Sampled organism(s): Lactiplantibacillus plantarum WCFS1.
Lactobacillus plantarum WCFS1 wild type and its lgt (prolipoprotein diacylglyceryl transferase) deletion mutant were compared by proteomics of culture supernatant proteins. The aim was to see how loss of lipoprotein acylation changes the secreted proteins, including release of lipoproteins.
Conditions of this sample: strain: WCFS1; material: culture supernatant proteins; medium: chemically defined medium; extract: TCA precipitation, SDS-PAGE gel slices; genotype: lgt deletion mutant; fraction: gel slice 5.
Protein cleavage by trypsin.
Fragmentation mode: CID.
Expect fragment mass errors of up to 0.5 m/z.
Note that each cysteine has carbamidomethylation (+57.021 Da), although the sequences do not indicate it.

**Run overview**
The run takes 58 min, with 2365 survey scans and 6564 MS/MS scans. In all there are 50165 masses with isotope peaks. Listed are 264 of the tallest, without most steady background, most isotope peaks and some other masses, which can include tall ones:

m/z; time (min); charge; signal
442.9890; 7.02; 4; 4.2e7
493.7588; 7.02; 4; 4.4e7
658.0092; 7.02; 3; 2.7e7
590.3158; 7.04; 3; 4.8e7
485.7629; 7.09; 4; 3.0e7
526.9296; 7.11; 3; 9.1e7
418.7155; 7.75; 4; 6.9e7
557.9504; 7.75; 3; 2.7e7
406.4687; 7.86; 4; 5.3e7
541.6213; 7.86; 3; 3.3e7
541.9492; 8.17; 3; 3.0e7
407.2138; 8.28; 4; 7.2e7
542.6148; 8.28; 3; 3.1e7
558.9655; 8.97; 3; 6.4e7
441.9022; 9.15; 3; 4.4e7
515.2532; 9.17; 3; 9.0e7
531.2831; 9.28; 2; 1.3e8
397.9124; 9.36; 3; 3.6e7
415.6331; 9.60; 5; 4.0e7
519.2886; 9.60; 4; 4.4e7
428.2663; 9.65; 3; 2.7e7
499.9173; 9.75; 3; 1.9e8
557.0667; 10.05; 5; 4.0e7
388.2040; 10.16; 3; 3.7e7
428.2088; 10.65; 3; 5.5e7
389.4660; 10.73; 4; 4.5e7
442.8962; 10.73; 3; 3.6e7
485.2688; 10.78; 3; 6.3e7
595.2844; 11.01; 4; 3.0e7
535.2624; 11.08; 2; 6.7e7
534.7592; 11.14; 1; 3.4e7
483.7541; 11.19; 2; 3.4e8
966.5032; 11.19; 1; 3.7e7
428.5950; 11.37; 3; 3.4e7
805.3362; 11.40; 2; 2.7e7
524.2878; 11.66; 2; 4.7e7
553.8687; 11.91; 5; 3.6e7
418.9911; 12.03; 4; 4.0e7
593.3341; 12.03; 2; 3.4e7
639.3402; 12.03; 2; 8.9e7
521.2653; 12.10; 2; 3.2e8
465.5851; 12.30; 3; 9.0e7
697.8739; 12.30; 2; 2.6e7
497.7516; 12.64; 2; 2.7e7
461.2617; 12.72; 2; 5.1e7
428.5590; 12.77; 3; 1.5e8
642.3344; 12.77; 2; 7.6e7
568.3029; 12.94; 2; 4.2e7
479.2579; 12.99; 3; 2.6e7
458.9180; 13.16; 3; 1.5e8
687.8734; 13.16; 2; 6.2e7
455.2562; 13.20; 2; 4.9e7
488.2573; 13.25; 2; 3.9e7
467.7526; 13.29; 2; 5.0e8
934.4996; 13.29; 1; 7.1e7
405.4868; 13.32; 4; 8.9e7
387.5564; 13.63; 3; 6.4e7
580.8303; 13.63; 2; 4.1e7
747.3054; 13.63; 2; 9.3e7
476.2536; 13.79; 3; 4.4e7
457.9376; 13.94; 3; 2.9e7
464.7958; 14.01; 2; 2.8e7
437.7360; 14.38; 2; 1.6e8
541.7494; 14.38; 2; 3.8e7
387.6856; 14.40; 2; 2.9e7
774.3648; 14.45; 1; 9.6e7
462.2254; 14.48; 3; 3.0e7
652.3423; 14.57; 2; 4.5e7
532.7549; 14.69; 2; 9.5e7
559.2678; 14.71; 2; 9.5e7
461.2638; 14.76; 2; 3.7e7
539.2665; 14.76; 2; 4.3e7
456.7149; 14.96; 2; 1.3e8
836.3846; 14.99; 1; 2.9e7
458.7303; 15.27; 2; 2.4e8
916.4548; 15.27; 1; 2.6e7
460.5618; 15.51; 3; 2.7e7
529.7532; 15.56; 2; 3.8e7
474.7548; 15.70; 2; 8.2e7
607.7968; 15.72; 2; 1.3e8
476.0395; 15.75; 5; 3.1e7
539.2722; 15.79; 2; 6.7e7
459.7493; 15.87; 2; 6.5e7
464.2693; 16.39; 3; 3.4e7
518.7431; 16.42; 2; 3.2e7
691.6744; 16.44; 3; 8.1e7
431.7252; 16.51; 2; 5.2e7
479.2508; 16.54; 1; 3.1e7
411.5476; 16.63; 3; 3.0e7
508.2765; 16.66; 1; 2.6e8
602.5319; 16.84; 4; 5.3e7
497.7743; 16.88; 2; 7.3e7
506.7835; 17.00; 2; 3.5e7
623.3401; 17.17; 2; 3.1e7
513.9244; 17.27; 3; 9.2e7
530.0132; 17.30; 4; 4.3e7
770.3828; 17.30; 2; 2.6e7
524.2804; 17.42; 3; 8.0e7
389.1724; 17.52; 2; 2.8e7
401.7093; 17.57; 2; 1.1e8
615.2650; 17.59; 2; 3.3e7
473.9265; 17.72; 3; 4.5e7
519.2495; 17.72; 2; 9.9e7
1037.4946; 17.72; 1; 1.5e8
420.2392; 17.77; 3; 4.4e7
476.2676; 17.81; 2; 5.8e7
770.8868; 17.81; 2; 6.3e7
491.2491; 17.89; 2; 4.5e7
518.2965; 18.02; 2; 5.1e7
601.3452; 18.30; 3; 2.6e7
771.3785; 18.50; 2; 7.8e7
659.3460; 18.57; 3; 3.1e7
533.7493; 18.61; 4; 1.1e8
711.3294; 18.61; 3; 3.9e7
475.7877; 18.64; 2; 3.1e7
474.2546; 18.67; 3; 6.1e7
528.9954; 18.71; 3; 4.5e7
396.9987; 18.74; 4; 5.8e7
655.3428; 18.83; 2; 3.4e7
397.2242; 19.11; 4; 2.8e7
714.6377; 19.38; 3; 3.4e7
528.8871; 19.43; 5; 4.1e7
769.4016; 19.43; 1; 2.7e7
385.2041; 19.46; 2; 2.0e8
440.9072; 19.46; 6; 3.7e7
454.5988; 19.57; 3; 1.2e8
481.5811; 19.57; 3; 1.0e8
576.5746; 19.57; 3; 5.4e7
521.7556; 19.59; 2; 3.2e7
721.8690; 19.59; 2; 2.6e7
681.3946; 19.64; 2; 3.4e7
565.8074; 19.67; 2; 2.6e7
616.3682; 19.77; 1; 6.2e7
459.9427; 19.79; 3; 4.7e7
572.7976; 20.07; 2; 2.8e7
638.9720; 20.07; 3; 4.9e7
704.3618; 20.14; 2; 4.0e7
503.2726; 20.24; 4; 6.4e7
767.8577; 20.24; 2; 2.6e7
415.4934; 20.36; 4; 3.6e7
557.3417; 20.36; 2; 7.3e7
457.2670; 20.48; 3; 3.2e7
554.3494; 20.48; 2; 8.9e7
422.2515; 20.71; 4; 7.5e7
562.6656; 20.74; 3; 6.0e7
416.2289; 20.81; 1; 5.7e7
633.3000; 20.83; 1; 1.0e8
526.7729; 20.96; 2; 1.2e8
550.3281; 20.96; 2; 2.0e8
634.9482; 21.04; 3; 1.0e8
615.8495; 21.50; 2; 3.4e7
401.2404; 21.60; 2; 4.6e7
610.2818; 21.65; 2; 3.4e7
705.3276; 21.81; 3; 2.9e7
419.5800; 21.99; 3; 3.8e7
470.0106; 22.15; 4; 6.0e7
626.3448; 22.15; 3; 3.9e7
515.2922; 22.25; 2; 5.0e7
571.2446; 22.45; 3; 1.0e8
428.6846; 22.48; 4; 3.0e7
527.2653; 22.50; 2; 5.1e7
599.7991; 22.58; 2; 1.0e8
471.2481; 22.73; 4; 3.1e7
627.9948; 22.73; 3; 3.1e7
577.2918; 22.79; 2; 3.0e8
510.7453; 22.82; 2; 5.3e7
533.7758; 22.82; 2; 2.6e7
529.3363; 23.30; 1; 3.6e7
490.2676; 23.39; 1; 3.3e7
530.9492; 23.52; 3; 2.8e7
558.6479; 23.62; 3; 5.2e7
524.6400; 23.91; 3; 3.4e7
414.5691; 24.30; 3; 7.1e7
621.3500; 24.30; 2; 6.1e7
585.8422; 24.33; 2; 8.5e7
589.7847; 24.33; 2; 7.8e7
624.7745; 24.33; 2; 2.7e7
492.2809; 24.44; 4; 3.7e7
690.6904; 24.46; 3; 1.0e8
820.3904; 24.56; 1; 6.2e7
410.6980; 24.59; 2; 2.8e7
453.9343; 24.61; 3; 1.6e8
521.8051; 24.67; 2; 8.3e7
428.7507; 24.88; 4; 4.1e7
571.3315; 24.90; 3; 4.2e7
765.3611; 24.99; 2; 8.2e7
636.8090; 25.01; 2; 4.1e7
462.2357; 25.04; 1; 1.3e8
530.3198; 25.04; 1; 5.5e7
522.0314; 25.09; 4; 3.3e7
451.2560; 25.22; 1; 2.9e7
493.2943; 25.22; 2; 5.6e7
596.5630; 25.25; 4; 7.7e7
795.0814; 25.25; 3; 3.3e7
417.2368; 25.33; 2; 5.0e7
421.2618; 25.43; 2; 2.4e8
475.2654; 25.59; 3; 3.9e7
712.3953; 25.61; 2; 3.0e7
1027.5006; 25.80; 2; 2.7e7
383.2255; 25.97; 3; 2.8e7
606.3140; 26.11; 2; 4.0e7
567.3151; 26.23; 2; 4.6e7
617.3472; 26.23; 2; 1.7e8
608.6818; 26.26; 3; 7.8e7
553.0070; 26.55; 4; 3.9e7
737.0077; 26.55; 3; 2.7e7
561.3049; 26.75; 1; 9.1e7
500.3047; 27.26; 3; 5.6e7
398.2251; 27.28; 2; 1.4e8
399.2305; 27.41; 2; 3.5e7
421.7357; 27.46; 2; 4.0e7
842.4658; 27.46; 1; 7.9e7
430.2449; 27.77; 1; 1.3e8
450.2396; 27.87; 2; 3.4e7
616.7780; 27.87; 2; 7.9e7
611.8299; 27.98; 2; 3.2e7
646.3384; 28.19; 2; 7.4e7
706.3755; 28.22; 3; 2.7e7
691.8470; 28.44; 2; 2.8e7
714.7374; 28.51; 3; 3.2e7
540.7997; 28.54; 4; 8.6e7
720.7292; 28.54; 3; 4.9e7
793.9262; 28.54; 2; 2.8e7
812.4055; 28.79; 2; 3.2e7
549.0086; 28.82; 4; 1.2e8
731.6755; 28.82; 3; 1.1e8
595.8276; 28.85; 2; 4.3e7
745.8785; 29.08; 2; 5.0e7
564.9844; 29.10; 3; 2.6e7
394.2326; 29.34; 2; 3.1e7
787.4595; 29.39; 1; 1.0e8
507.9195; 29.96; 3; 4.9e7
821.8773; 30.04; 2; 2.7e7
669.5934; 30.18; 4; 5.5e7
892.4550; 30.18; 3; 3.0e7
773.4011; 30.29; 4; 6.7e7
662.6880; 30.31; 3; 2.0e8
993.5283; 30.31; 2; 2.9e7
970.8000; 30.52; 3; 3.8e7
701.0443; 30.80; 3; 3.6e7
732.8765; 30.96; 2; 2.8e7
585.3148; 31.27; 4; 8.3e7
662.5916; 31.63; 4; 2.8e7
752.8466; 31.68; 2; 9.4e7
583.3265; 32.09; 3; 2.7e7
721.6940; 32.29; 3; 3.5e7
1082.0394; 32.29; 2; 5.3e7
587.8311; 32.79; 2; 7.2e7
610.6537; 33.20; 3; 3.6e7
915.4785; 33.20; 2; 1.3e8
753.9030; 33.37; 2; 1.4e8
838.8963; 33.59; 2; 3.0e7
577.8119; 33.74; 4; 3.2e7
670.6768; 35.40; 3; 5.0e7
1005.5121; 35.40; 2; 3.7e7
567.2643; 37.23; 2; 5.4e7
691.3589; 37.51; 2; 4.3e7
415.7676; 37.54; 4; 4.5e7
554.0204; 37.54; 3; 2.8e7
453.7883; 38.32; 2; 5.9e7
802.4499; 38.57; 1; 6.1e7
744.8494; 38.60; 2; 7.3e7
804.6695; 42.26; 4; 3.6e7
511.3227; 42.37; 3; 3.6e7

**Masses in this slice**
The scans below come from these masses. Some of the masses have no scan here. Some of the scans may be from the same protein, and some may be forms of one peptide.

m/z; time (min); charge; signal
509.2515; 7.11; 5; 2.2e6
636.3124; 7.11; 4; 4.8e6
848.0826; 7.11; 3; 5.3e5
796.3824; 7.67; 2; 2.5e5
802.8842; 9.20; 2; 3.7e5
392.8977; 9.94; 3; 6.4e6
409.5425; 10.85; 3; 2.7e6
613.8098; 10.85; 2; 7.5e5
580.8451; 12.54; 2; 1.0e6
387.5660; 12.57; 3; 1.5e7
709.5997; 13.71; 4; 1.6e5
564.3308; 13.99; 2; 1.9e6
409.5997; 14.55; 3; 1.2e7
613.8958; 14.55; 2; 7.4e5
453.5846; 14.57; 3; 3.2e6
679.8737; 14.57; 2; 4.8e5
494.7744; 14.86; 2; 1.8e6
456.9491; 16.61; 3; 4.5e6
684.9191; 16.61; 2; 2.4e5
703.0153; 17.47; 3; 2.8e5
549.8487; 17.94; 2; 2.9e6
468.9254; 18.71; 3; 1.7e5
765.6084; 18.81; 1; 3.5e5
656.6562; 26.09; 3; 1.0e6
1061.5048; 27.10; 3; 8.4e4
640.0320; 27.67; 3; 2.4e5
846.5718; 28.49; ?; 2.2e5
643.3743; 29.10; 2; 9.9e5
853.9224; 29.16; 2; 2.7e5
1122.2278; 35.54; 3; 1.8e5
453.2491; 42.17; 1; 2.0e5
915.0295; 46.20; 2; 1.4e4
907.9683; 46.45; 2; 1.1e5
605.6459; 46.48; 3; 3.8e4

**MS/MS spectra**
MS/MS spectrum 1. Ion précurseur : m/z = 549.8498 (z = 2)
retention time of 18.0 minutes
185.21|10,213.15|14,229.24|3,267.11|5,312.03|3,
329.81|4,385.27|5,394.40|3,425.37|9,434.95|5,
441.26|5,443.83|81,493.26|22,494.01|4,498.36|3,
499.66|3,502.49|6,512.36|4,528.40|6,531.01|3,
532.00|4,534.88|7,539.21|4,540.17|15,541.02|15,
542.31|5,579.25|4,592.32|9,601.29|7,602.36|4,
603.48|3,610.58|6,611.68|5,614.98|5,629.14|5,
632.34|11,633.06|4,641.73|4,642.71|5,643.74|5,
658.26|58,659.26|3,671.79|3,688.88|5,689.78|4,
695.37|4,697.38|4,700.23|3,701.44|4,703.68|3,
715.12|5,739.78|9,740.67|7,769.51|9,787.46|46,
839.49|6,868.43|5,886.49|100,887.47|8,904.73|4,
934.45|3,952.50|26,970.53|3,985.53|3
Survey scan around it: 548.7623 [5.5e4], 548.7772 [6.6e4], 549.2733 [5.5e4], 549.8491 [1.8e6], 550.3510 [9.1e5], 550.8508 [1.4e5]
Leading candidate: IVVEGVNKIK - 0.99
Fragment assignments:
| m/z | ion |
|---|---|
| 601.29 | y(5) |
| 658.26 | y(6) |
| 787.46 | y(7) |
| 886.49 | y(8) |
| 443.83 | y(8) 2+ |
| 985.53 | y(9) |
| 493.26 | y(9) 2+ |
| 213.15 | b(2) |
| 441.26 | b(4) |
| 498.36 | b(5) |
| 839.49 | b(8) |
| 952.50 | b(9) |
| 769.51 | y(7)-H2O |
| 868.43 | y(8)-H2O |
| 579.25 | b(6)-H2O |
| 934.45 | b(9)-H2O |
| 185.21 | a(2) |
| 541.02 | parent-H2O 2+ |
| 659.26 | y(6) M+1 |
| 887.47 | y(8) M+1 |

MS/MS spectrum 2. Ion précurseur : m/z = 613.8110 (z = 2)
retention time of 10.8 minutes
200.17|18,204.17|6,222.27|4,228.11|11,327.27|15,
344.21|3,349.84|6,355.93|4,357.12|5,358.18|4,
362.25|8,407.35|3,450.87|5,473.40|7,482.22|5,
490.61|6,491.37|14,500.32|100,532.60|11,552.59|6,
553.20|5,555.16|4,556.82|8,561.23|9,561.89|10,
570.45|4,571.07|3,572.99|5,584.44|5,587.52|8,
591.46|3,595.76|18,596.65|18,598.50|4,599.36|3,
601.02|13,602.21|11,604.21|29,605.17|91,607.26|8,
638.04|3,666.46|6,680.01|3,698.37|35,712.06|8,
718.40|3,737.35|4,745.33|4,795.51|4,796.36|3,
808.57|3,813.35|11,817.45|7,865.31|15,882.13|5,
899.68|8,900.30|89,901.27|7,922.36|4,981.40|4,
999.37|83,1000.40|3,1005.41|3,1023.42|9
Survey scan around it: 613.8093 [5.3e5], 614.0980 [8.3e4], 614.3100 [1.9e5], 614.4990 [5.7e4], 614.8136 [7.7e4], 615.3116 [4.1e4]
Leading candidate: NIVSDHAQGTGK - 0.99
Fragment assignments:
| m/z | ion |
|---|---|
| 204.17 | y(2) |
| 362.25 | y(4) |
| 561.23 | y(6) |
| 698.37 | y(7) |
| 813.35 | y(8) |
| 900.30 | y(9) |
| 999.37 | y(10) |
| 500.32 | y(10) 2+ |
| 556.82 | y(11) 2+ |
| 228.11 | b(2) |
| 327.27 | b(3) |
| 666.46 | b(6) |
| 737.35 | b(7) |
| 865.31 | b(8) |
| 922.36 | b(9) |
| 1023.42 | b(10) |
| 344.21 | y(4)-H2O |
| 981.40 | y(10)-H2O |
| 491.37 | y(10)-H2O 2+ |
| 1005.41 | b(10)-H2O |
| 200.17 | a(2) |
| 605.17 | parent-H2O 2+ |
| 901.27 | y(9) M+1 |
| 1000.40 | y(10) M+1 |

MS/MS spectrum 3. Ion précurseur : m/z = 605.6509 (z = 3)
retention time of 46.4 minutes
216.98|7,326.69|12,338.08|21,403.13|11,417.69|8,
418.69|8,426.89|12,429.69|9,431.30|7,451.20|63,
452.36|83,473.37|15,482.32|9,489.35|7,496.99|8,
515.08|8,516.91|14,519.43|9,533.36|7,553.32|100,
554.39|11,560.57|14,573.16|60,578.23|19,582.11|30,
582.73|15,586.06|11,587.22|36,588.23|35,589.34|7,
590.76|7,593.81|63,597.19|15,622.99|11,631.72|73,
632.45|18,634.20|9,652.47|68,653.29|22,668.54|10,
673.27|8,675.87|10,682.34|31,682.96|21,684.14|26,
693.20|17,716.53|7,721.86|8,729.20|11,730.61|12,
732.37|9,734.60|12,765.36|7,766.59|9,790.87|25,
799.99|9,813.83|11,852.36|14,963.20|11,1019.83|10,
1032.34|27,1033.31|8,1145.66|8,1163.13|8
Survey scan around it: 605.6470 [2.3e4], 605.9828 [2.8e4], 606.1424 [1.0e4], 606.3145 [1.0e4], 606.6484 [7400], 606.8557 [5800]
Leading candidate: TDLTFGNLTSIVTNYR - 0.99
Fragment assignments:
| m/z | ion |
|---|---|
| 338.08 | y(2) |
| 452.36 | y(3) |
| 553.32 | y(4) |
| 652.47 | y(5) |
| 326.69 | y(5) 2+ |
| 765.36 | y(6) |
| 852.36 | y(7) |
| 426.89 | y(7) 2+ |
| 590.76 | y(10) 2+ |
| 693.20 | y(12) 2+ |
| 799.99 | y(14) 2+ |
| 216.98 | b(2) |
| 431.30 | b(4) |
| 578.23 | b(5) |
| 482.32 | b(9) 2+ |
| 631.72 | b(12) 2+ |
| 682.34 | b(13) 2+ |
| 732.37 | b(7)-NH3 |
| 473.37 | b(9)-H2O 2+ |
| 516.91 | b(10)-H2O 2+ |
| 573.16 | b(11)-H2O 2+ |
| 622.99 | b(12)-H2O 2+ |
| 673.27 | b(13)-H2O 2+ |
| 730.61 | b(14)-H2O 2+ |
| 554.39 | y(4) M+1 |
| 653.29 | y(5) M+1 |

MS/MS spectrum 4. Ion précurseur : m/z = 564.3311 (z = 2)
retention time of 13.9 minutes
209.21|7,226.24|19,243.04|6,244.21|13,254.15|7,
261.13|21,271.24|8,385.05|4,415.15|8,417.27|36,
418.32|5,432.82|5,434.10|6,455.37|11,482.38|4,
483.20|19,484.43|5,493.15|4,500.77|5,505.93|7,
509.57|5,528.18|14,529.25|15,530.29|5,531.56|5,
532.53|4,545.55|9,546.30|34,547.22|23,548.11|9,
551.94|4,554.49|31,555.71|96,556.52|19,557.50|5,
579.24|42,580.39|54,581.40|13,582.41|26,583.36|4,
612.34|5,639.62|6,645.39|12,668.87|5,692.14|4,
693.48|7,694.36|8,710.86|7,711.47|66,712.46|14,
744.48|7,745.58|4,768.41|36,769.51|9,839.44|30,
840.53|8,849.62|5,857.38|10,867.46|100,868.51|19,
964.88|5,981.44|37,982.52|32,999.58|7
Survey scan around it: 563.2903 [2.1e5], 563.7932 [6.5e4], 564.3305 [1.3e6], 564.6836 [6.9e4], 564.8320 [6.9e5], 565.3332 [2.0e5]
Leading candidate: NRIVVEGVNK - 0.99
Fragment assignments:
| m/z | ion |
|---|---|
| 261.13 | y(2) |
| 417.27 | y(4) |
| 546.30 | y(5) |
| 645.39 | y(6) |
| 744.48 | y(7) |
| 857.38 | y(8) |
| 271.24 | b(2) |
| 483.20 | b(4) |
| 582.41 | b(5) |
| 711.47 | b(6) |
| 768.41 | b(7) |
| 867.46 | b(8) |
| 981.44 | b(9) |
| 244.21 | y(2)-NH3 |
| 528.18 | y(5)-H2O |
| 529.25 | y(5)-NH3 |
| 254.15 | b(2)-NH3 |
| 693.48 | b(6)-H2O |
| 694.36 | b(6)-NH3 |
| 849.62 | b(8)-H2O |
| 455.37 | a(4) |
| 839.44 | y(8)-H2O or a(8) |
| 555.71 | parent-H2O 2+ |
| 418.32 | y(4) M+1 |
| 530.29 | y(5)-NH3 M+1 |
| 583.36 | b(5) M+1 |
| 712.46 | b(6) M+1 |
| 745.58 | y(7) M+1 |
| 769.51 | b(7) M+1 |
| 868.51 | b(8) M+1 |

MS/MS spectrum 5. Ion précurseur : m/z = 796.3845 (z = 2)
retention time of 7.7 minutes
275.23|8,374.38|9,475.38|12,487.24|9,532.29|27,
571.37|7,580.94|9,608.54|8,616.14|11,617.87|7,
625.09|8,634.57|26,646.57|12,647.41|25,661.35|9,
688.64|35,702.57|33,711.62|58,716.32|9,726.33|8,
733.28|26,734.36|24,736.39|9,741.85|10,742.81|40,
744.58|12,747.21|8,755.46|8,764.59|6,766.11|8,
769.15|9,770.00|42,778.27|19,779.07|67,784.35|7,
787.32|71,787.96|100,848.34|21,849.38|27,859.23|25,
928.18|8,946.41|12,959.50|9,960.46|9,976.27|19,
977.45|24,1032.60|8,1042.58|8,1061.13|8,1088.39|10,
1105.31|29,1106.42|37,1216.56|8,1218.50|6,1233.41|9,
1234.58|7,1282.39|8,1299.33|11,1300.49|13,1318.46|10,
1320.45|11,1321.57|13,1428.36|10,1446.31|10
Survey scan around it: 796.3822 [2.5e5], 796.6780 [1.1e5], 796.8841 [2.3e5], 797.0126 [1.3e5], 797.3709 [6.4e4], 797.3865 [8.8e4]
Leading candidate: VATSQEQDSNGTVQK - 0.99
Fragment assignments:
| m/z | ion |
|---|---|
| 275.23 | y(2) |
| 374.38 | y(3) |
| 475.38 | y(4) |
| 532.29 | y(5) |
| 733.28 | y(7) |
| 848.34 | y(8) |
| 976.27 | y(9) |
| 1105.31 | y(10) |
| 1233.41 | y(11) |
| 1320.45 | y(12) |
| 711.62 | y(13) 2+ |
| 747.21 | y(14) 2+ |
| 487.24 | b(5) |
| 616.14 | b(6) |
| 859.23 | b(8) |
| 946.41 | b(9) |
| 1218.50 | b(12) |
| 1088.39 | y(10)-NH3 |
| 1216.56 | y(11)-NH3 |
| 726.33 | b(7)-H2O |
| 928.18 | b(9)-H2O |
| 1042.58 | b(10)-H2O |
| 1300.49 | b(13)-NH3 |
| 716.32 | y(7)-NH3 or a(7) |
| 787.32 | parent-H2O 2+ |
| 1234.58 | y(11) M+1 |

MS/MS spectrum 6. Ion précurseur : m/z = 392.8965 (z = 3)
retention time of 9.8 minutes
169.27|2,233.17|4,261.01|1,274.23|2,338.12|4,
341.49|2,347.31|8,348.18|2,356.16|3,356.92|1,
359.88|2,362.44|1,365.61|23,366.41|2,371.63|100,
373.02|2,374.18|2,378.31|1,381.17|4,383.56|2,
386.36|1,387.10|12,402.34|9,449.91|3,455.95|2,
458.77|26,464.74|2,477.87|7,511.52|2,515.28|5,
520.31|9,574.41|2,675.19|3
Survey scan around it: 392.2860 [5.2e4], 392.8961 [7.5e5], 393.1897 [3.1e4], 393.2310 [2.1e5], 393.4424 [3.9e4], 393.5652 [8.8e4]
Leading candidate: M(+15.99)LIKTGDKVR - 0.99
Fragment assignments:
| m/z | ion |
|---|---|
| 274.23 | y(2) |
| 402.34 | y(3) |
| 574.41 | y(5) |
| 458.77 | y(8) 2+ |
| 515.28 | y(9) 2+ |
| 449.91 | y(8)-H2O 2+ |
| 356.16 | b(3)-H2O |
| 233.17 | a(2) |
| 387.10 | parent-H2O 3+ |

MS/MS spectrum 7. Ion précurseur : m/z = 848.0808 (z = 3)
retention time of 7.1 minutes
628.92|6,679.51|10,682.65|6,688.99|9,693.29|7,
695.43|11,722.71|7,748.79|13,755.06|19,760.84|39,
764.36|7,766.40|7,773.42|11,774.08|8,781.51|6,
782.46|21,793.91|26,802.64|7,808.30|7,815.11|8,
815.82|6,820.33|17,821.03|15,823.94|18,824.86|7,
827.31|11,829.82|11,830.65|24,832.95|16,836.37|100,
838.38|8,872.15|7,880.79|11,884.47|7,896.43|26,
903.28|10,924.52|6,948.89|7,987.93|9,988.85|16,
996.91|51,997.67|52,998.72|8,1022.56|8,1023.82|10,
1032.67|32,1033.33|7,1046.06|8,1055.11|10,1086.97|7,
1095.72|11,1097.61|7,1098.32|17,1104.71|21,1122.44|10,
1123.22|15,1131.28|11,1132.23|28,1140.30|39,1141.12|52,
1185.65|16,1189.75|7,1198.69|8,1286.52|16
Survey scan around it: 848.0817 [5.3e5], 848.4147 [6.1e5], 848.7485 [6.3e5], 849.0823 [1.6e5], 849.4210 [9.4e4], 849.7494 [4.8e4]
Leading candidate: YVSEAPKKHSETSTTNSSSSVSTK - 0.99
Fragment assignments:
| m/z | ion |
|---|---|
| 695.43 | y(7) |
| 782.46 | y(8) |
| 896.43 | y(9) |
| 997.67 | y(10) |
| 1185.65 | y(12) |
| 1286.52 | y(13) |
| 820.33 | y(16) 2+ |
| 884.47 | y(17) 2+ |
| 996.91 | y(19) 2+ |
| 1032.67 | y(20) 2+ |
| 688.99 | y(20) 3+ |
| 760.84 | y(22) 3+ |
| 628.92 | b(11) 2+ |
| 679.51 | b(12) 2+ |
| 773.42 | b(14) 2+ |
| 823.94 | b(15) 2+ |
| 924.52 | b(17) 2+ |
| 1055.11 | b(20) 2+ |
| 1104.71 | b(21) 2+ |
| 1198.69 | b(23) 2+ |
| 1022.56 | b(9)-H2O |
| 1046.06 | b(20)-H2O 2+ |
| 1095.72 | b(21)-H2O 2+ |
| 998.72 | y(10) M+1 |

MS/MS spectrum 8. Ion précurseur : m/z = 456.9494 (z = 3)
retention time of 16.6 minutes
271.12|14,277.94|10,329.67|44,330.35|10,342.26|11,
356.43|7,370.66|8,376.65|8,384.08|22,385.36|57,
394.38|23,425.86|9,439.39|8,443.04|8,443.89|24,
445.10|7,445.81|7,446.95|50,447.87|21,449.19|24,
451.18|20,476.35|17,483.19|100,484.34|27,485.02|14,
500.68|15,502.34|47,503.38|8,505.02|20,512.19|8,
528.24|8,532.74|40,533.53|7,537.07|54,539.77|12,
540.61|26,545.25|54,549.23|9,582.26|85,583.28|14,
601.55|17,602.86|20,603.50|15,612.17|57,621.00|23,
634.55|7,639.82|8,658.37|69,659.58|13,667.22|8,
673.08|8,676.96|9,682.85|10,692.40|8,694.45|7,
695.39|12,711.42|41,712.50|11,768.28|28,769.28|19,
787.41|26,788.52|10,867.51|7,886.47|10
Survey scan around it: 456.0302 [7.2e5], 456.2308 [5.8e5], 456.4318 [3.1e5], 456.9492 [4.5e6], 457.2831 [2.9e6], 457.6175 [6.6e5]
Against scan 4, this peptide measures about 241.18 Da heavier. Shared peaks include scan 4's b(2), b(4), b(5), b(6), b(7) and b(8). Shifted by that mass: that scan's y(2) to 502.34 (y(4) here), y(4) to 658.37 (y(6) here), y(5) to 787.41 (y(7) here), y(6) to 886.47 (y(8) here).
Leading candidate: NRIVVEGVNKIK - 0.99
Fragment assignments:
| m/z | ion |
|---|---|
| 502.34 | y(4) |
| 658.37 | y(6) |
| 329.67 | y(6) 2+ |
| 787.41 | y(7) |
| 394.38 | y(7) 2+ |
| 886.47 | y(8) |
| 443.89 | y(8) 2+ |
| 271.12 | b(2) |
| 384.08 | b(3) |
| 483.19 | b(4) |
| 582.26 | b(5) |
| 711.42 | b(6) |
| 356.43 | b(6) 2+ |
| 768.28 | b(7) |
| 867.51 | b(8) |
| 612.17 | b(11) 2+ |
| 694.45 | b(6)-NH3 |
| 451.18 | parent-H2O 3+ |
| 484.34 | b(4) M+1 |
| 503.38 | y(4) M+1 |
| 583.28 | b(5) M+1 |
| 712.50 | b(6) M+1 |
| 788.52 | y(7) M+1 |

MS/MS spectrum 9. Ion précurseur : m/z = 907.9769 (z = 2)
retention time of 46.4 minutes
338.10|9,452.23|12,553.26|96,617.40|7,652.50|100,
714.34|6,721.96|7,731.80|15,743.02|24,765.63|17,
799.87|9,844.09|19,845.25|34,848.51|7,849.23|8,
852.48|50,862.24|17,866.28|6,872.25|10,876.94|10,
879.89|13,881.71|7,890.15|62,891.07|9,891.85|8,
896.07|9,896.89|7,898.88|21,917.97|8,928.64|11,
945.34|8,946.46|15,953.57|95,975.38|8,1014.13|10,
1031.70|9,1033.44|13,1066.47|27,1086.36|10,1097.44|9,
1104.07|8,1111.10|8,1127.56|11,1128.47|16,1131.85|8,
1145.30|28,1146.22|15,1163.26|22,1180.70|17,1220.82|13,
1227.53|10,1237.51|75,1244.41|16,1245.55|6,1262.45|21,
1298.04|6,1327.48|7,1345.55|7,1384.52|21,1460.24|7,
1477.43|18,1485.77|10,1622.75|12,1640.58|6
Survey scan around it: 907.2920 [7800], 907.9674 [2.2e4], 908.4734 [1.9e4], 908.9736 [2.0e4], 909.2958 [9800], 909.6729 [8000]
The same neutral mass as scan 3, at another charge and at about the same time. Recurring here: that scan's y(2), y(3), y(4), y(5), y(7) and y(14) 2+.
Leading candidate: TDLTFGNLTSIVTNYR - 0.99
Fragment assignments:
| m/z | ion |
|---|---|
| 338.10 | y(2) |
| 452.23 | y(3) |
| 553.26 | y(4) |
| 652.50 | y(5) |
| 852.48 | y(7) |
| 953.57 | y(8) |
| 1066.47 | y(9) |
| 1180.70 | y(10) |
| 1237.51 | y(11) |
| 1384.52 | y(12) |
| 1485.77 | y(13) |
| 799.87 | y(14) 2+ |
| 862.24 | b(8) |
| 1262.45 | b(12) |
| 1477.43 | b(14) |
| 1640.58 | b(15) |
| 848.51 | y(15)-H2O 2+ |
| 617.40 | b(6)-H2O |
| 845.25 | b(8)-NH3 |
| 945.34 | b(9)-H2O |
| 946.46 | b(9)-NH3 |
| 1033.44 | b(10)-NH3 |
| 1244.41 | b(12)-H2O |
| 1345.55 | b(13)-H2O |
| 1622.75 | b(15)-H2O |
| 898.88 | parent-H2O 2+ |

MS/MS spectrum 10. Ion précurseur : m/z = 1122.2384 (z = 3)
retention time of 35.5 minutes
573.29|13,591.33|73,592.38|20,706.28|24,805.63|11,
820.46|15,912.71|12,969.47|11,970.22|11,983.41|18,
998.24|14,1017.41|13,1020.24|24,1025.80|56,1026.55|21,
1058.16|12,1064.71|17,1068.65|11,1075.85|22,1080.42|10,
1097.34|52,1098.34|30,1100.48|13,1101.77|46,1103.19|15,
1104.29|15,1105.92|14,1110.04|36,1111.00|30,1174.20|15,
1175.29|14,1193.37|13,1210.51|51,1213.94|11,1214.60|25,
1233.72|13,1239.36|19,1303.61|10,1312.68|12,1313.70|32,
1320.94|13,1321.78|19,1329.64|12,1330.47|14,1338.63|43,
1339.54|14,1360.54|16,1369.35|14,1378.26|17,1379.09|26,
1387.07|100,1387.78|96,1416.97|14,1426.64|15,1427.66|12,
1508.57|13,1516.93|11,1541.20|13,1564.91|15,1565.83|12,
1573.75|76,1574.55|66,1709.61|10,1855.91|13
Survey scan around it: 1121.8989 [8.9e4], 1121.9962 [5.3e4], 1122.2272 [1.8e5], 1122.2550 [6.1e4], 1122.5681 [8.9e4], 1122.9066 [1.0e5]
Leading candidate: SSDNQLNKEVVVINSVEGIKINYNN(+0.98)GSNDAK picked at isotope +1 - 0.80; else SSDNQLNKEVVVIN(+0.98)SVEGIKINYNN(+0.98)GSNDAK - 0.05
The 1 Da shift has two readings: isotope or deamidation.
Fragment assignments (top candidate):
| m/z | ion |
|---|---|
| 591.33 | y(6) |
| 706.28 | y(7) |
| 983.41 | y(9) |
| 1097.34 | y(10) |
| 1210.51 | y(11) |
| 1338.63 | y(12) |
| 912.71 | y(17) 2+ |
| 969.47 | y(18) 2+ |
| 1075.85 | y(20) 2+ |
| 1239.36 | y(23) 2+ |
| 1303.61 | y(24) 2+ |
| 1360.54 | y(25) 2+ |
| 1416.97 | y(26) 2+ |
| 1214.60 | b(11) |
| 1313.70 | b(12) |
| 1426.64 | b(13) |
| 1855.91 | b(17) |
| 1329.64 | b(24) 2+ |
| 1387.07 | b(25) 2+ |
| 1573.75 | b(29) 2+ |
| 573.29 | y(6)-H2O |
| 1080.42 | y(10)-NH3 |
| 805.63 | b(15)-H2O 2+ |
| 1068.65 | b(20)-H2O 2+ |
| 1378.26 | b(25)-H2O 2+ |
| 1564.91 | b(29)-H2O 2+ |
| 1025.80 | y(28) 3+ or y(19) 2+ |
| 592.38 | y(6) M+1 |
| 1098.34 | y(10) M+1 |
| 1339.54 | y(12) M+1 |
| 1427.66 | b(13) M+1 |

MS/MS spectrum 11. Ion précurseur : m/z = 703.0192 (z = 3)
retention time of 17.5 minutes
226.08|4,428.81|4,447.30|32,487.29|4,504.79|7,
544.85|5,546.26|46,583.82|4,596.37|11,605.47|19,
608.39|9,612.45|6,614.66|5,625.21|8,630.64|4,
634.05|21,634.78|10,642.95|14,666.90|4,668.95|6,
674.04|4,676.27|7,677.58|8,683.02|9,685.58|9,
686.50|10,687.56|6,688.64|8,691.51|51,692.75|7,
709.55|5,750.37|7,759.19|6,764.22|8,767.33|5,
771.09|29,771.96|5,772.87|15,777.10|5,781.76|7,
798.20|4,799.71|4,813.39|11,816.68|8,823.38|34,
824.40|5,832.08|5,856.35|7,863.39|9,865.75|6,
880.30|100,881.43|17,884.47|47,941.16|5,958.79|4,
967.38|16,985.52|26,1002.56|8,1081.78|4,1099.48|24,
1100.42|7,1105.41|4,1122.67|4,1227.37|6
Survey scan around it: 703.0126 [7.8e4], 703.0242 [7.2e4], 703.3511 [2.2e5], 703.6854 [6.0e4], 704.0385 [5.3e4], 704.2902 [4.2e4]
Leading candidate: SGGSRYYLTNKGNYVSANR - 0.99
Fragment assignments:
| m/z | ion |
|---|---|
| 447.30 | y(4) |
| 546.26 | y(5) |
| 823.38 | y(7) |
| 880.30 | y(8) |
| 504.79 | y(9) 2+ |
| 1122.67 | y(10) |
| 612.45 | y(11) 2+ |
| 668.95 | y(12) 2+ |
| 750.37 | y(13) 2+ |
| 832.08 | y(14) 2+ |
| 608.39 | b(6) |
| 771.09 | b(7) |
| 884.47 | b(8) |
| 985.52 | b(9) |
| 1099.48 | b(10) |
| 642.95 | b(12) 2+ |
| 863.39 | y(8)-NH3 |
| 605.47 | b(11)-H2O 2+ |
| 634.05 | b(12)-H2O 2+ |
| 967.38 | b(18) 2+ or b(9)-H2O |
| 771.96 | b(7) M+1 |
| 824.40 | y(7) M+1 |
| 881.43 | y(8) M+1 |
| 1100.42 | b(10) M+1 |

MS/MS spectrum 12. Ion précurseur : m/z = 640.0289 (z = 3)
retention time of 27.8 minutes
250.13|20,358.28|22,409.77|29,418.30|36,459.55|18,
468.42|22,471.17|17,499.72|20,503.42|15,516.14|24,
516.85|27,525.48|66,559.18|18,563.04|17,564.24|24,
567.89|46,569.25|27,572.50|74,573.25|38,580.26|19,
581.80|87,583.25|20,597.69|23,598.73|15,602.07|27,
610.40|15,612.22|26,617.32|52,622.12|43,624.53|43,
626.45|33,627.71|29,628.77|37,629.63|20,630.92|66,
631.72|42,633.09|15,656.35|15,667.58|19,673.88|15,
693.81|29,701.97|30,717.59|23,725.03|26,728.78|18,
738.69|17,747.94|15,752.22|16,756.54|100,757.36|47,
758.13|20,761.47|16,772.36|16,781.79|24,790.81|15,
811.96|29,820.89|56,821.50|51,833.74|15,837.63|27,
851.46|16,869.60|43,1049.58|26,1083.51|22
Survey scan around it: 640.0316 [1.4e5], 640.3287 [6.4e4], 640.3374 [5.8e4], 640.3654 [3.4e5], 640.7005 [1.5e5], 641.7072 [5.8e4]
Leading candidate: NYKGRTDTIILATINPK - 0.99
Fragment assignments:
| m/z | ion |
|---|---|
| 358.28 | y(3) |
| 471.17 | y(4) |
| 572.50 | y(5) |
| 756.54 | y(7) |
| 869.60 | y(8) |
| 728.78 | y(13) 2+ |
| 820.89 | y(15) 2+ |
| 418.30 | b(7) 2+ |
| 1049.58 | b(9) |
| 525.48 | b(9) 2+ |
| 581.80 | b(10) 2+ |
| 673.88 | b(12) 2+ |
| 250.13 | a(2) |
| 757.36 | y(7) M+1 |

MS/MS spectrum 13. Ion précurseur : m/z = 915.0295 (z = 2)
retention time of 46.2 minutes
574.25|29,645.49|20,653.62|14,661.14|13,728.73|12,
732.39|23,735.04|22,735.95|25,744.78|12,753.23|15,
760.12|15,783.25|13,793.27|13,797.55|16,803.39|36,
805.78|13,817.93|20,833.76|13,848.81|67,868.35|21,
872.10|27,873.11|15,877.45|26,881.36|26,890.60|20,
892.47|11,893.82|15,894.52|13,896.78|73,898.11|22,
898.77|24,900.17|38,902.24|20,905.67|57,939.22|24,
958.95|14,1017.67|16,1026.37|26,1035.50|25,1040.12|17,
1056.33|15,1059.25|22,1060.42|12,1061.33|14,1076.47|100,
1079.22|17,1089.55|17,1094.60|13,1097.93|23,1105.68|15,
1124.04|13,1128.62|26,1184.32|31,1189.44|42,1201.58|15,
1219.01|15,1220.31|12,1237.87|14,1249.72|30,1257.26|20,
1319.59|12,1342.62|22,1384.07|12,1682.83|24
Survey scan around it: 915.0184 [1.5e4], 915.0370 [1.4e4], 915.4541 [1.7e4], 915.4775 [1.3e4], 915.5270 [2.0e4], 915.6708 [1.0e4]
Leading candidate: QLITAIIGESASASNLLK - 0.99
Fragment assignments:
| m/z | ion |
|---|---|
| 574.25 | y(5) |
| 645.49 | y(6) |
| 732.39 | y(7) |
| 803.39 | y(8) |
| 890.60 | y(9) |
| 1076.47 | y(11) |
| 1189.44 | y(12) |
| 753.23 | b(7) |
| 1026.37 | b(10) |
| 1184.32 | b(12) |
| 1342.62 | b(14) |
| 1682.83 | b(17) |
| 793.27 | b(8)-NH3 |
| 905.67 | parent-H2O 2+ |

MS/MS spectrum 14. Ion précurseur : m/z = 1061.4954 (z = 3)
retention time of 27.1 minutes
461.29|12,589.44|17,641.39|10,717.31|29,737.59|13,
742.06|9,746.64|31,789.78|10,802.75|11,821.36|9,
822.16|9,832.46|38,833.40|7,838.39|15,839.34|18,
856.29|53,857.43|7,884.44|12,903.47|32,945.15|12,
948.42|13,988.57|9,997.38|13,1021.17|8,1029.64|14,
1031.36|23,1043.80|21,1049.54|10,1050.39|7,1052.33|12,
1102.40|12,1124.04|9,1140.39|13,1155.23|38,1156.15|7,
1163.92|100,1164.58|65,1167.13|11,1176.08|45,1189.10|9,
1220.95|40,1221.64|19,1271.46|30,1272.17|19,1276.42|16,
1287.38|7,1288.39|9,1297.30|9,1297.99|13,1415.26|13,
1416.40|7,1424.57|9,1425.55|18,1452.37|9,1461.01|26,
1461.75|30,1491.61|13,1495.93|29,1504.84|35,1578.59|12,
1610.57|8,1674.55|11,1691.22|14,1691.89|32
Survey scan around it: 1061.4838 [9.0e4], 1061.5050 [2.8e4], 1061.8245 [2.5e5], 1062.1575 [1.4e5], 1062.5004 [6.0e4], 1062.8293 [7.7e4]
Leading candidate: YYSQVTNPGNYQYISQSSAQADGAQQASR - 0.99
Fragment assignments:
| m/z | ion |
|---|---|
| 461.29 | y(4) |
| 589.44 | y(5) |
| 717.31 | y(7) |
| 832.46 | y(8) |
| 903.47 | y(9) |
| 1031.36 | y(10) |
| 1102.40 | y(11) |
| 1276.42 | y(13) |
| 1491.61 | y(15) |
| 746.64 | y(15) 2+ |
| 802.75 | y(16) 2+ |
| 884.44 | y(17) 2+ |
| 948.42 | y(18) 2+ |
| 1163.92 | y(22) 2+ |
| 1220.95 | y(23) 2+ |
| 1271.46 | y(24) 2+ |
| 641.39 | b(5) |
| 856.29 | b(7) |
| 1287.38 | b(11) |
| 1578.59 | b(13) |
| 1691.89 | b(14) |
| 997.38 | b(17) 2+ |
| 1140.39 | b(20) 2+ |
| 1176.08 | b(21) 2+ |
| 1297.99 | b(24) 2+ |
| 1425.55 | b(26) 2+ |
| 1461.01 | b(27) 2+ |
| 1504.84 | b(28) 2+ |
| 1021.17 | y(19)-H2O 2+ |
| 1155.23 | y(22)-H2O 2+ |
| 838.39 | b(7)-H2O |
| 839.34 | b(7)-NH3 |
| 945.15 | b(16)-H2O 2+ |
| 988.57 | b(17)-H2O 2+ |
| 1167.13 | b(21)-H2O 2+ |
| 1452.37 | b(27)-H2O 2+ |
| 1495.93 | b(28)-H2O 2+ |
| 833.40 | y(8) M+1 |
| 857.43 | b(7) M+1 |

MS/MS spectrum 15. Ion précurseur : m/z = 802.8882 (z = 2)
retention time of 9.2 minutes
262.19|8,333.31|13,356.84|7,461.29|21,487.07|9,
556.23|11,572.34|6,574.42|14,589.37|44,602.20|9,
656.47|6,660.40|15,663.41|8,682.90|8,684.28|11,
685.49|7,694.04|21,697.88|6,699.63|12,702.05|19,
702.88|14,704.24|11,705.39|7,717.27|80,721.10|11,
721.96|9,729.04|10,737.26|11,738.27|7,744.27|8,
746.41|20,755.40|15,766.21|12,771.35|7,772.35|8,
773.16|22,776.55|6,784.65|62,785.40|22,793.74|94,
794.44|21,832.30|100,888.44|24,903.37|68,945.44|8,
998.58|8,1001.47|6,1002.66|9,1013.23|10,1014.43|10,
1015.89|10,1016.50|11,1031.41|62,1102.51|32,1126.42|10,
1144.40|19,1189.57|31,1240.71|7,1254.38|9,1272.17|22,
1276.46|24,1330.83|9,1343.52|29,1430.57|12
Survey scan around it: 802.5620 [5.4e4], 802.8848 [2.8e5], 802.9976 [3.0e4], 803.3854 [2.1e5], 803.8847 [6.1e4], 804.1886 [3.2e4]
Relative to scan 14, this peptide measures about 1577.70 Da lighter. Recurring here: that scan's y(5), y(7), y(8), y(9), y(10), y(11), y(13) and y(15) 2+.
Leading candidate: ISQSSAQADGAQQASR - 0.99
Fragment assignments:
| m/z | ion |
|---|---|
| 262.19 | y(2) |
| 333.31 | y(3) |
| 461.29 | y(4) |
| 589.37 | y(5) |
| 660.40 | y(6) |
| 717.27 | y(7) |
| 832.30 | y(8) |
| 903.37 | y(9) |
| 1031.41 | y(10) |
| 1102.51 | y(11) |
| 1189.57 | y(12) |
| 1276.46 | y(13) |
| 746.41 | y(15) 2+ |
| 574.42 | b(6) |
| 702.05 | b(7) |
| 773.16 | b(8) |
| 888.44 | b(9) |
| 945.44 | b(10) |
| 1016.50 | b(11) |
| 1144.40 | b(12) |
| 1343.52 | b(14) |
| 1430.57 | b(15) |
| 572.34 | y(5)-NH3 |
| 1014.43 | y(10)-NH3 |
| 556.23 | b(6)-H2O |
| 684.28 | b(7)-H2O |
| 755.40 | b(8)-H2O |
| 998.58 | b(11)-H2O |
| 1126.42 | b(12)-H2O |
| 1254.38 | b(13)-H2O |
| 793.74 | parent-H2O 2+ |

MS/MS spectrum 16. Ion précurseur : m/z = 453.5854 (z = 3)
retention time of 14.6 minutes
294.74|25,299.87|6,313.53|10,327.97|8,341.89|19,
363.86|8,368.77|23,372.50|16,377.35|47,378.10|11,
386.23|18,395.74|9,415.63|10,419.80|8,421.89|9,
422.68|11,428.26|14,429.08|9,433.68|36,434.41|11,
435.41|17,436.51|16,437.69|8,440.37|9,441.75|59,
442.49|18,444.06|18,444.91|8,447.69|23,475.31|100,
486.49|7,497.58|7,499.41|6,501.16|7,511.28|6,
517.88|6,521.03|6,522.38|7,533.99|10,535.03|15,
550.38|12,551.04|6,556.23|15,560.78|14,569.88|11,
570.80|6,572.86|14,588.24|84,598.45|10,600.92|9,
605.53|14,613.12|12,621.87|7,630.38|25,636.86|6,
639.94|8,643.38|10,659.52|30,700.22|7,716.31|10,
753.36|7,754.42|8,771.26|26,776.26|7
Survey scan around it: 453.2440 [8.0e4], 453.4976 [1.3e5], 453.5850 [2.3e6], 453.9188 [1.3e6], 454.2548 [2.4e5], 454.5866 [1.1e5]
Leading candidate: VDRGQSGAITNLK - 0.99
Fragment assignments:
| m/z | ion |
|---|---|
| 475.31 | y(4) |
| 588.24 | y(5) |
| 659.52 | y(6) |
| 716.31 | y(7) |
| 572.86 | y(11) 2+ |
| 630.38 | y(12) 2+ |
| 428.26 | b(4) |
| 556.23 | b(5) |
| 643.38 | b(6) |
| 700.22 | b(7) |
| 771.26 | b(8) |
| 386.23 | b(8) 2+ |
| 550.38 | b(11) 2+ |
| 753.36 | b(8)-H2O |
| 377.35 | b(8)-H2O 2+ |
| 433.68 | b(9)-H2O 2+ |
| 447.69 | parent-H2O 3+ |

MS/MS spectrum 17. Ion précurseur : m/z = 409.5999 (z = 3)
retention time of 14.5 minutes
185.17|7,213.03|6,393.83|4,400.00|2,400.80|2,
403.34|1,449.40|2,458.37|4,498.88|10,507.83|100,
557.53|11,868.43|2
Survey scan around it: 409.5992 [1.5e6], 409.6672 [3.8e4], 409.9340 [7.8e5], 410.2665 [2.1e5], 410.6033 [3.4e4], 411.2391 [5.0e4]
Against scan 1, this peptide measures about 128.09 Da heavier. Shared peaks include scan 1's b(2). Moved by the same mass, divided by the ion's charge: that scan's y(8) 2+ to 507.83 (y(9) 2+ here), y(9) 2+ to 557.53 (y(10) 2+ here).
Leading candidate: IVVEGVNKIKK - 0.90
Fragment assignments:
| m/z | ion |
|---|---|
| 393.83 | y(7) 2+ |
| 458.37 | y(8) 2+ |
| 507.83 | y(9) 2+ |
| 557.53 | y(10) 2+ |
| 213.03 | b(2) |
| 498.88 | y(9)-H2O 2+ |
| 185.17 | a(2) |

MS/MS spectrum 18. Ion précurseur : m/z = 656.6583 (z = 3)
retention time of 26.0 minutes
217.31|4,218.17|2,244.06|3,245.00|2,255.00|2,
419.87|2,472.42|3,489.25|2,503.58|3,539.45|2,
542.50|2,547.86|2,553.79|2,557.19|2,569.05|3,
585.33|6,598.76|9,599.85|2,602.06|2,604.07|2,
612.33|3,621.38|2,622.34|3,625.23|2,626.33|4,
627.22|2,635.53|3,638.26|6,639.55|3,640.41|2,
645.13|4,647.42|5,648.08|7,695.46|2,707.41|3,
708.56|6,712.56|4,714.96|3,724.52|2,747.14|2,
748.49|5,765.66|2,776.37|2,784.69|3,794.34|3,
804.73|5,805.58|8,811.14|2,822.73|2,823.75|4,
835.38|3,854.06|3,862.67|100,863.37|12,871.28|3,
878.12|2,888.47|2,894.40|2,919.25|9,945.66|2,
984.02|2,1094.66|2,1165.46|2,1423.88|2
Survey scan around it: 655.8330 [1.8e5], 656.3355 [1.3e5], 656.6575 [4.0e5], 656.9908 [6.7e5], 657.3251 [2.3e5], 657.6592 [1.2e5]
Leading candidate: MIDGQSFEVVSQSEKQR - 0.90
Fragment assignments:
| m/z | ion |
|---|---|
| 647.42 | y(5) |
| 712.56 | y(12) 2+ |
| 919.25 | y(16) 2+ |
| 553.79 | b(10) 2+ |
| 888.47 | b(16)-H2O 2+ |
| 862.67 | y(15) 2+ or y(7) |

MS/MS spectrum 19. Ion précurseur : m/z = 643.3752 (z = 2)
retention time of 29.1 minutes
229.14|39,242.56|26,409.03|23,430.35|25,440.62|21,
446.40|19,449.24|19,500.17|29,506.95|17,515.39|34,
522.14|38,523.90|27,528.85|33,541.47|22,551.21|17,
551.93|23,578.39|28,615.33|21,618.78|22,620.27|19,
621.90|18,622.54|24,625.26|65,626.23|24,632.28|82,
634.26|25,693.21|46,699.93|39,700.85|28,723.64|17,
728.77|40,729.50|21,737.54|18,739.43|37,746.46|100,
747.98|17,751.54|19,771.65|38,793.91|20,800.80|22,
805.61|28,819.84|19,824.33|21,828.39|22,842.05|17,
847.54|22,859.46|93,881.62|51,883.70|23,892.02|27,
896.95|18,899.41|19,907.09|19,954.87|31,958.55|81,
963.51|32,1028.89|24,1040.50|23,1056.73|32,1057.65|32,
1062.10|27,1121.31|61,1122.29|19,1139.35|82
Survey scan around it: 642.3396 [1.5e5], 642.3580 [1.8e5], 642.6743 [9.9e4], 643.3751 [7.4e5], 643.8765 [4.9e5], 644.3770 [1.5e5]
Leading candidate: EVVVINSVEGIK - 0.99
Fragment assignments:
| m/z | ion |
|---|---|
| 446.40 | y(4) |
| 632.28 | y(6) |
| 746.46 | y(7) |
| 859.46 | y(8) |
| 430.35 | y(8) 2+ |
| 958.55 | y(9) |
| 1057.65 | y(10) |
| 229.14 | b(2) |
| 615.33 | y(6)-NH3 |
| 634.26 | parent-H2O 2+ |

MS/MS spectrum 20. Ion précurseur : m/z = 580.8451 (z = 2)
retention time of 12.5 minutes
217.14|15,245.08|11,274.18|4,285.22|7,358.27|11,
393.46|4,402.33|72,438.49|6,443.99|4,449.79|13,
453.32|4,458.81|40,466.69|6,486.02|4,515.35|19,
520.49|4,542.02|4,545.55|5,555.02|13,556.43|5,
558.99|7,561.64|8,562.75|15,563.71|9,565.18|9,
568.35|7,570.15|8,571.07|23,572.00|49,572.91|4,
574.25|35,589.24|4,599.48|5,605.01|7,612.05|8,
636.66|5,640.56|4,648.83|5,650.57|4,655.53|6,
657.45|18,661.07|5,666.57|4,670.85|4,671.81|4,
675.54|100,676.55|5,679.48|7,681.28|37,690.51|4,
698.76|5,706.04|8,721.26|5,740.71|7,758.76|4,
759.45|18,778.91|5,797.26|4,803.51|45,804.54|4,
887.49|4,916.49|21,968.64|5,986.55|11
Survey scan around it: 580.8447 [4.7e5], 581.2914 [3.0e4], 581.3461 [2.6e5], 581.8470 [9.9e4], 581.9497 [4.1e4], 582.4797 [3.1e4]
Compared with scan 6, the neutral mass is about 15.99 Da lighter. Recurring here: scan 6's y(2), y(3), y(5), y(8) 2+ and y(9) 2+.
Leading candidate: MLIKTGDKVR - 0.99
Fragment assignments:
| m/z | ion |
|---|---|
| 274.18 | y(2) |
| 402.33 | y(3) |
| 574.25 | y(5) |
| 675.54 | y(6) |
| 803.51 | y(7) |
| 916.49 | y(8) |
| 458.81 | y(8) 2+ |
| 515.35 | y(9) 2+ |
| 245.08 | b(2) |
| 358.27 | b(3) |
| 759.45 | b(7) |
| 887.49 | b(8) |
| 986.55 | b(9) |
| 556.43 | y(5)-H2O |
| 657.45 | y(6)-H2O |
| 449.79 | y(8)-H2O 2+ |
| 968.64 | b(9)-H2O |
| 217.14 | a(2) |
| 572.00 | parent-H2O 2+ |
| 676.55 | y(6) M+1 |
| 804.54 | y(7) M+1 |

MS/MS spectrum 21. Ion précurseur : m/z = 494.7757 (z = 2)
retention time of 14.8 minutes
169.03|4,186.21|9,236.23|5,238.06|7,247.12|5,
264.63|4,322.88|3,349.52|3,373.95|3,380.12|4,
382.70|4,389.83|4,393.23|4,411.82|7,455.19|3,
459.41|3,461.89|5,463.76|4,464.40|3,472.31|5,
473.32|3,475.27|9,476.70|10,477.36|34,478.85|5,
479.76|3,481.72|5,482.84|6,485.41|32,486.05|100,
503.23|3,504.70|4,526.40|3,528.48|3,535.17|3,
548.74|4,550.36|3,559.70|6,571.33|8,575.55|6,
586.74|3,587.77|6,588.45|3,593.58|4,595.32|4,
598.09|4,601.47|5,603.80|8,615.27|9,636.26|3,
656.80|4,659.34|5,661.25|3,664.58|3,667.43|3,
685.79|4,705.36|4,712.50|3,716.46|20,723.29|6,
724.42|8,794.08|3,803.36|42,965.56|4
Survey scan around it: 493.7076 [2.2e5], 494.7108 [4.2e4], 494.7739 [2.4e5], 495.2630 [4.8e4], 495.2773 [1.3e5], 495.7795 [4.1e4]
Relative to scan 16, the neutral mass is about 370.20 Da lighter. Recurring here: scan 16's y(4), y(6) and y(7). Moved by the same mass: scan 16's b(5) to 186.21 (b(2) here).
Leading candidate: GQSGAITNLK - 0.90
Fragment assignments:
| m/z | ion |
|---|---|
| 475.27 | y(4) |
| 659.34 | y(6) |
| 716.46 | y(7) |
| 803.36 | y(8) |
| 186.21 | b(2) |
| 615.27 | b(7) |
| 571.33 | y(5)-NH3 |
| 169.03 | b(2)-NH3 |
| 486.05 | parent-H2O 2+ |

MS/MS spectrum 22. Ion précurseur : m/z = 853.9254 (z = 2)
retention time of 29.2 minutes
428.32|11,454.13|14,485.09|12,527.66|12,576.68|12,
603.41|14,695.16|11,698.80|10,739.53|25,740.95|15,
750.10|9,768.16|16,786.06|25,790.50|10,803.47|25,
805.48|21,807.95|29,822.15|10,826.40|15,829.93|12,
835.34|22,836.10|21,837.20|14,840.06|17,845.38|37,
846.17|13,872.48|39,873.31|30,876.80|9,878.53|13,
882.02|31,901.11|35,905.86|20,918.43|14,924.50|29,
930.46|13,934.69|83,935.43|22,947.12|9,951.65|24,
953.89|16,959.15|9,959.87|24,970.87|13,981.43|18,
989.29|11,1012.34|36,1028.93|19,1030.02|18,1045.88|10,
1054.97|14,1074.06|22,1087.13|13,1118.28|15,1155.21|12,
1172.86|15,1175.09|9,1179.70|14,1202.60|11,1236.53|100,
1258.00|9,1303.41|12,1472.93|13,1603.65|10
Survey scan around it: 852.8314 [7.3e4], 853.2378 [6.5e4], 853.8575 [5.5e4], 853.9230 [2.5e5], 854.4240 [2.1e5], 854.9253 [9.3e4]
Leading candidate: GSVNIGNSDLFAQEQK - 0.70
Fragment assignments:
| m/z | ion |
|---|---|
| 603.41 | y(5) |
| 1179.70 | y(10) |
| 1236.53 | y(11) |
| 454.13 | b(5)-NH3 |
| 826.40 | b(9)-H2O |

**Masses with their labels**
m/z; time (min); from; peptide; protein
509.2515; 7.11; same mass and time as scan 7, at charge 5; YVSEAPKKHSETSTTNSSSSVSTK; Prophage P1 protein 2, mitogenic factor, cell surface lipoprotein (F9UL89)
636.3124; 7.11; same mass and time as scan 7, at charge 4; YVSEAPKKHSETSTTNSSSSVSTK; Prophage P1 protein 2, mitogenic factor, cell surface lipoprotein (F9UL89)
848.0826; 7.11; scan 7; YVSEAPKKHSETSTTNSSSSVSTK; Prophage P1 protein 2, mitogenic factor, cell surface lipoprotein (F9UL89)
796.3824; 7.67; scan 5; VATSQEQDSNGTVQK; pstF
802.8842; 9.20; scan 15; ISQSSAQADGAQQASR; Prophage P1 protein 2, mitogenic factor, cell surface lipoprotein (F9UL89)
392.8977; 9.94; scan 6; M(+15.99)LIKTGDKVR; rplX
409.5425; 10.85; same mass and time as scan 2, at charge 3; NIVSDHAQGTGK; Transcriptional attenuator, cell envelope-related, LytR family (F9UMI5)
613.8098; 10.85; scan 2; NIVSDHAQGTGK; Transcriptional attenuator, cell envelope-related, LytR family (F9UMI5)
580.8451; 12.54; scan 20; MLIKTGDKVR; rplX
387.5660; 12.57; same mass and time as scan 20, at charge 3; MLIKTGDKVR; rplX
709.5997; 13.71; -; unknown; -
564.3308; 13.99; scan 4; NRIVVEGVNK; rplX
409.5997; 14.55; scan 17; IVVEGVNKIKK; rplX
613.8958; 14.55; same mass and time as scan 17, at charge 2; IVVEGVNKIKK; rplX
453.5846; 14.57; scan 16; VDRGQSGAITNLK; pstF
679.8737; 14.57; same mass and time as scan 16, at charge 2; VDRGQSGAITNLK; pstF
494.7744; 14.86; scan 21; GQSGAITNLK; pstF
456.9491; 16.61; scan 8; NRIVVEGVNKIK; rplX
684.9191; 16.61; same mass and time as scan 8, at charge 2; NRIVVEGVNKIK; rplX
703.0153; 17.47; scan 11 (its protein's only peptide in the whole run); SGGSRYYLTNKGNYVSANR; Glycosyl hydrolase, family 25 (F9UPB8) (rests on one peptide)
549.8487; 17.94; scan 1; IVVEGVNKIK; rplX
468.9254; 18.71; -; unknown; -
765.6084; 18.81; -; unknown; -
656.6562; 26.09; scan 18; MIDGQSFEVVSQSEKQR; Transcriptional attenuator, cell envelope-related, LytR family (F9UMI5)
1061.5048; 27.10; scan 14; YYSQVTNPGNYQYISQSSAQADGAQQASR; Prophage P1 protein 2, mitogenic factor, cell surface lipoprotein (F9UL89)
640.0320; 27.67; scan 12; NYKGRTDTIILATINPK; Transcriptional attenuator, cell envelope-related, LytR family (F9UMI5)
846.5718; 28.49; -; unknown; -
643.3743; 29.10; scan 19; EVVVINSVEGIK; Prophage P1 protein 2, mitogenic factor, cell surface lipoprotein (F9UL89)
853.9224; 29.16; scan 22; GSVNIGNSDLFAQEQK (uncertain); pstF, if the peptide is right
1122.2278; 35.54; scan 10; SSDNQLNKEVVVINSVEGIKINYNN(+0.98)GSNDAK picked at isotope +1 (uncertain); Prophage P1 protein 2, mitogenic factor, cell surface lipoprotein (F9UL89)
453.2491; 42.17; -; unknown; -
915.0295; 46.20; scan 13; QLITAIIGESASASNLLK; Transcriptional attenuator, cell envelope-related, LytR family (F9UMI5)
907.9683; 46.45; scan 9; TDLTFGNLTSIVTNYR; Transcriptional attenuator, cell envelope-related, LytR family (F9UMI5)
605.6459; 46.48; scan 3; TDLTFGNLTSIVTNYR; Transcriptional attenuator, cell envelope-related, LytR family (F9UMI5)

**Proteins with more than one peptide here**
- Scans 1, 4, 6, 8, 17 and 20: 5 peptides of Large ribosomal subunit protein uL24 (rplX, Q88XX5). These scans cover residues 1-10 and 31-43 of its 103 residues.
- Scans 2, 3, 9, 12, 13 and 18: 5 peptides of Transcriptional attenuator, cell envelope-related, LytR family (lp_1000, F9UMI5). These scans cover residues 103-119, 243-260, 273-288 and 293-321 of its 345 residues.
- Scans 5, 16 and 21: 3 peptides of Phosphate-binding protein (pstF, F9ULW2). These scans cover residues 185-199 and 288-300 of its 300 residues. Scan 22 may belong here too.
- Scans 7, 10, 14, 15 and 19: 5 peptides of Prophage P1 protein 2, mitogenic factor, cell surface lipoprotein (lp_0625, F9UL89). These scans cover residues 258-288, 302-325 and 352-380 of its 387 residues.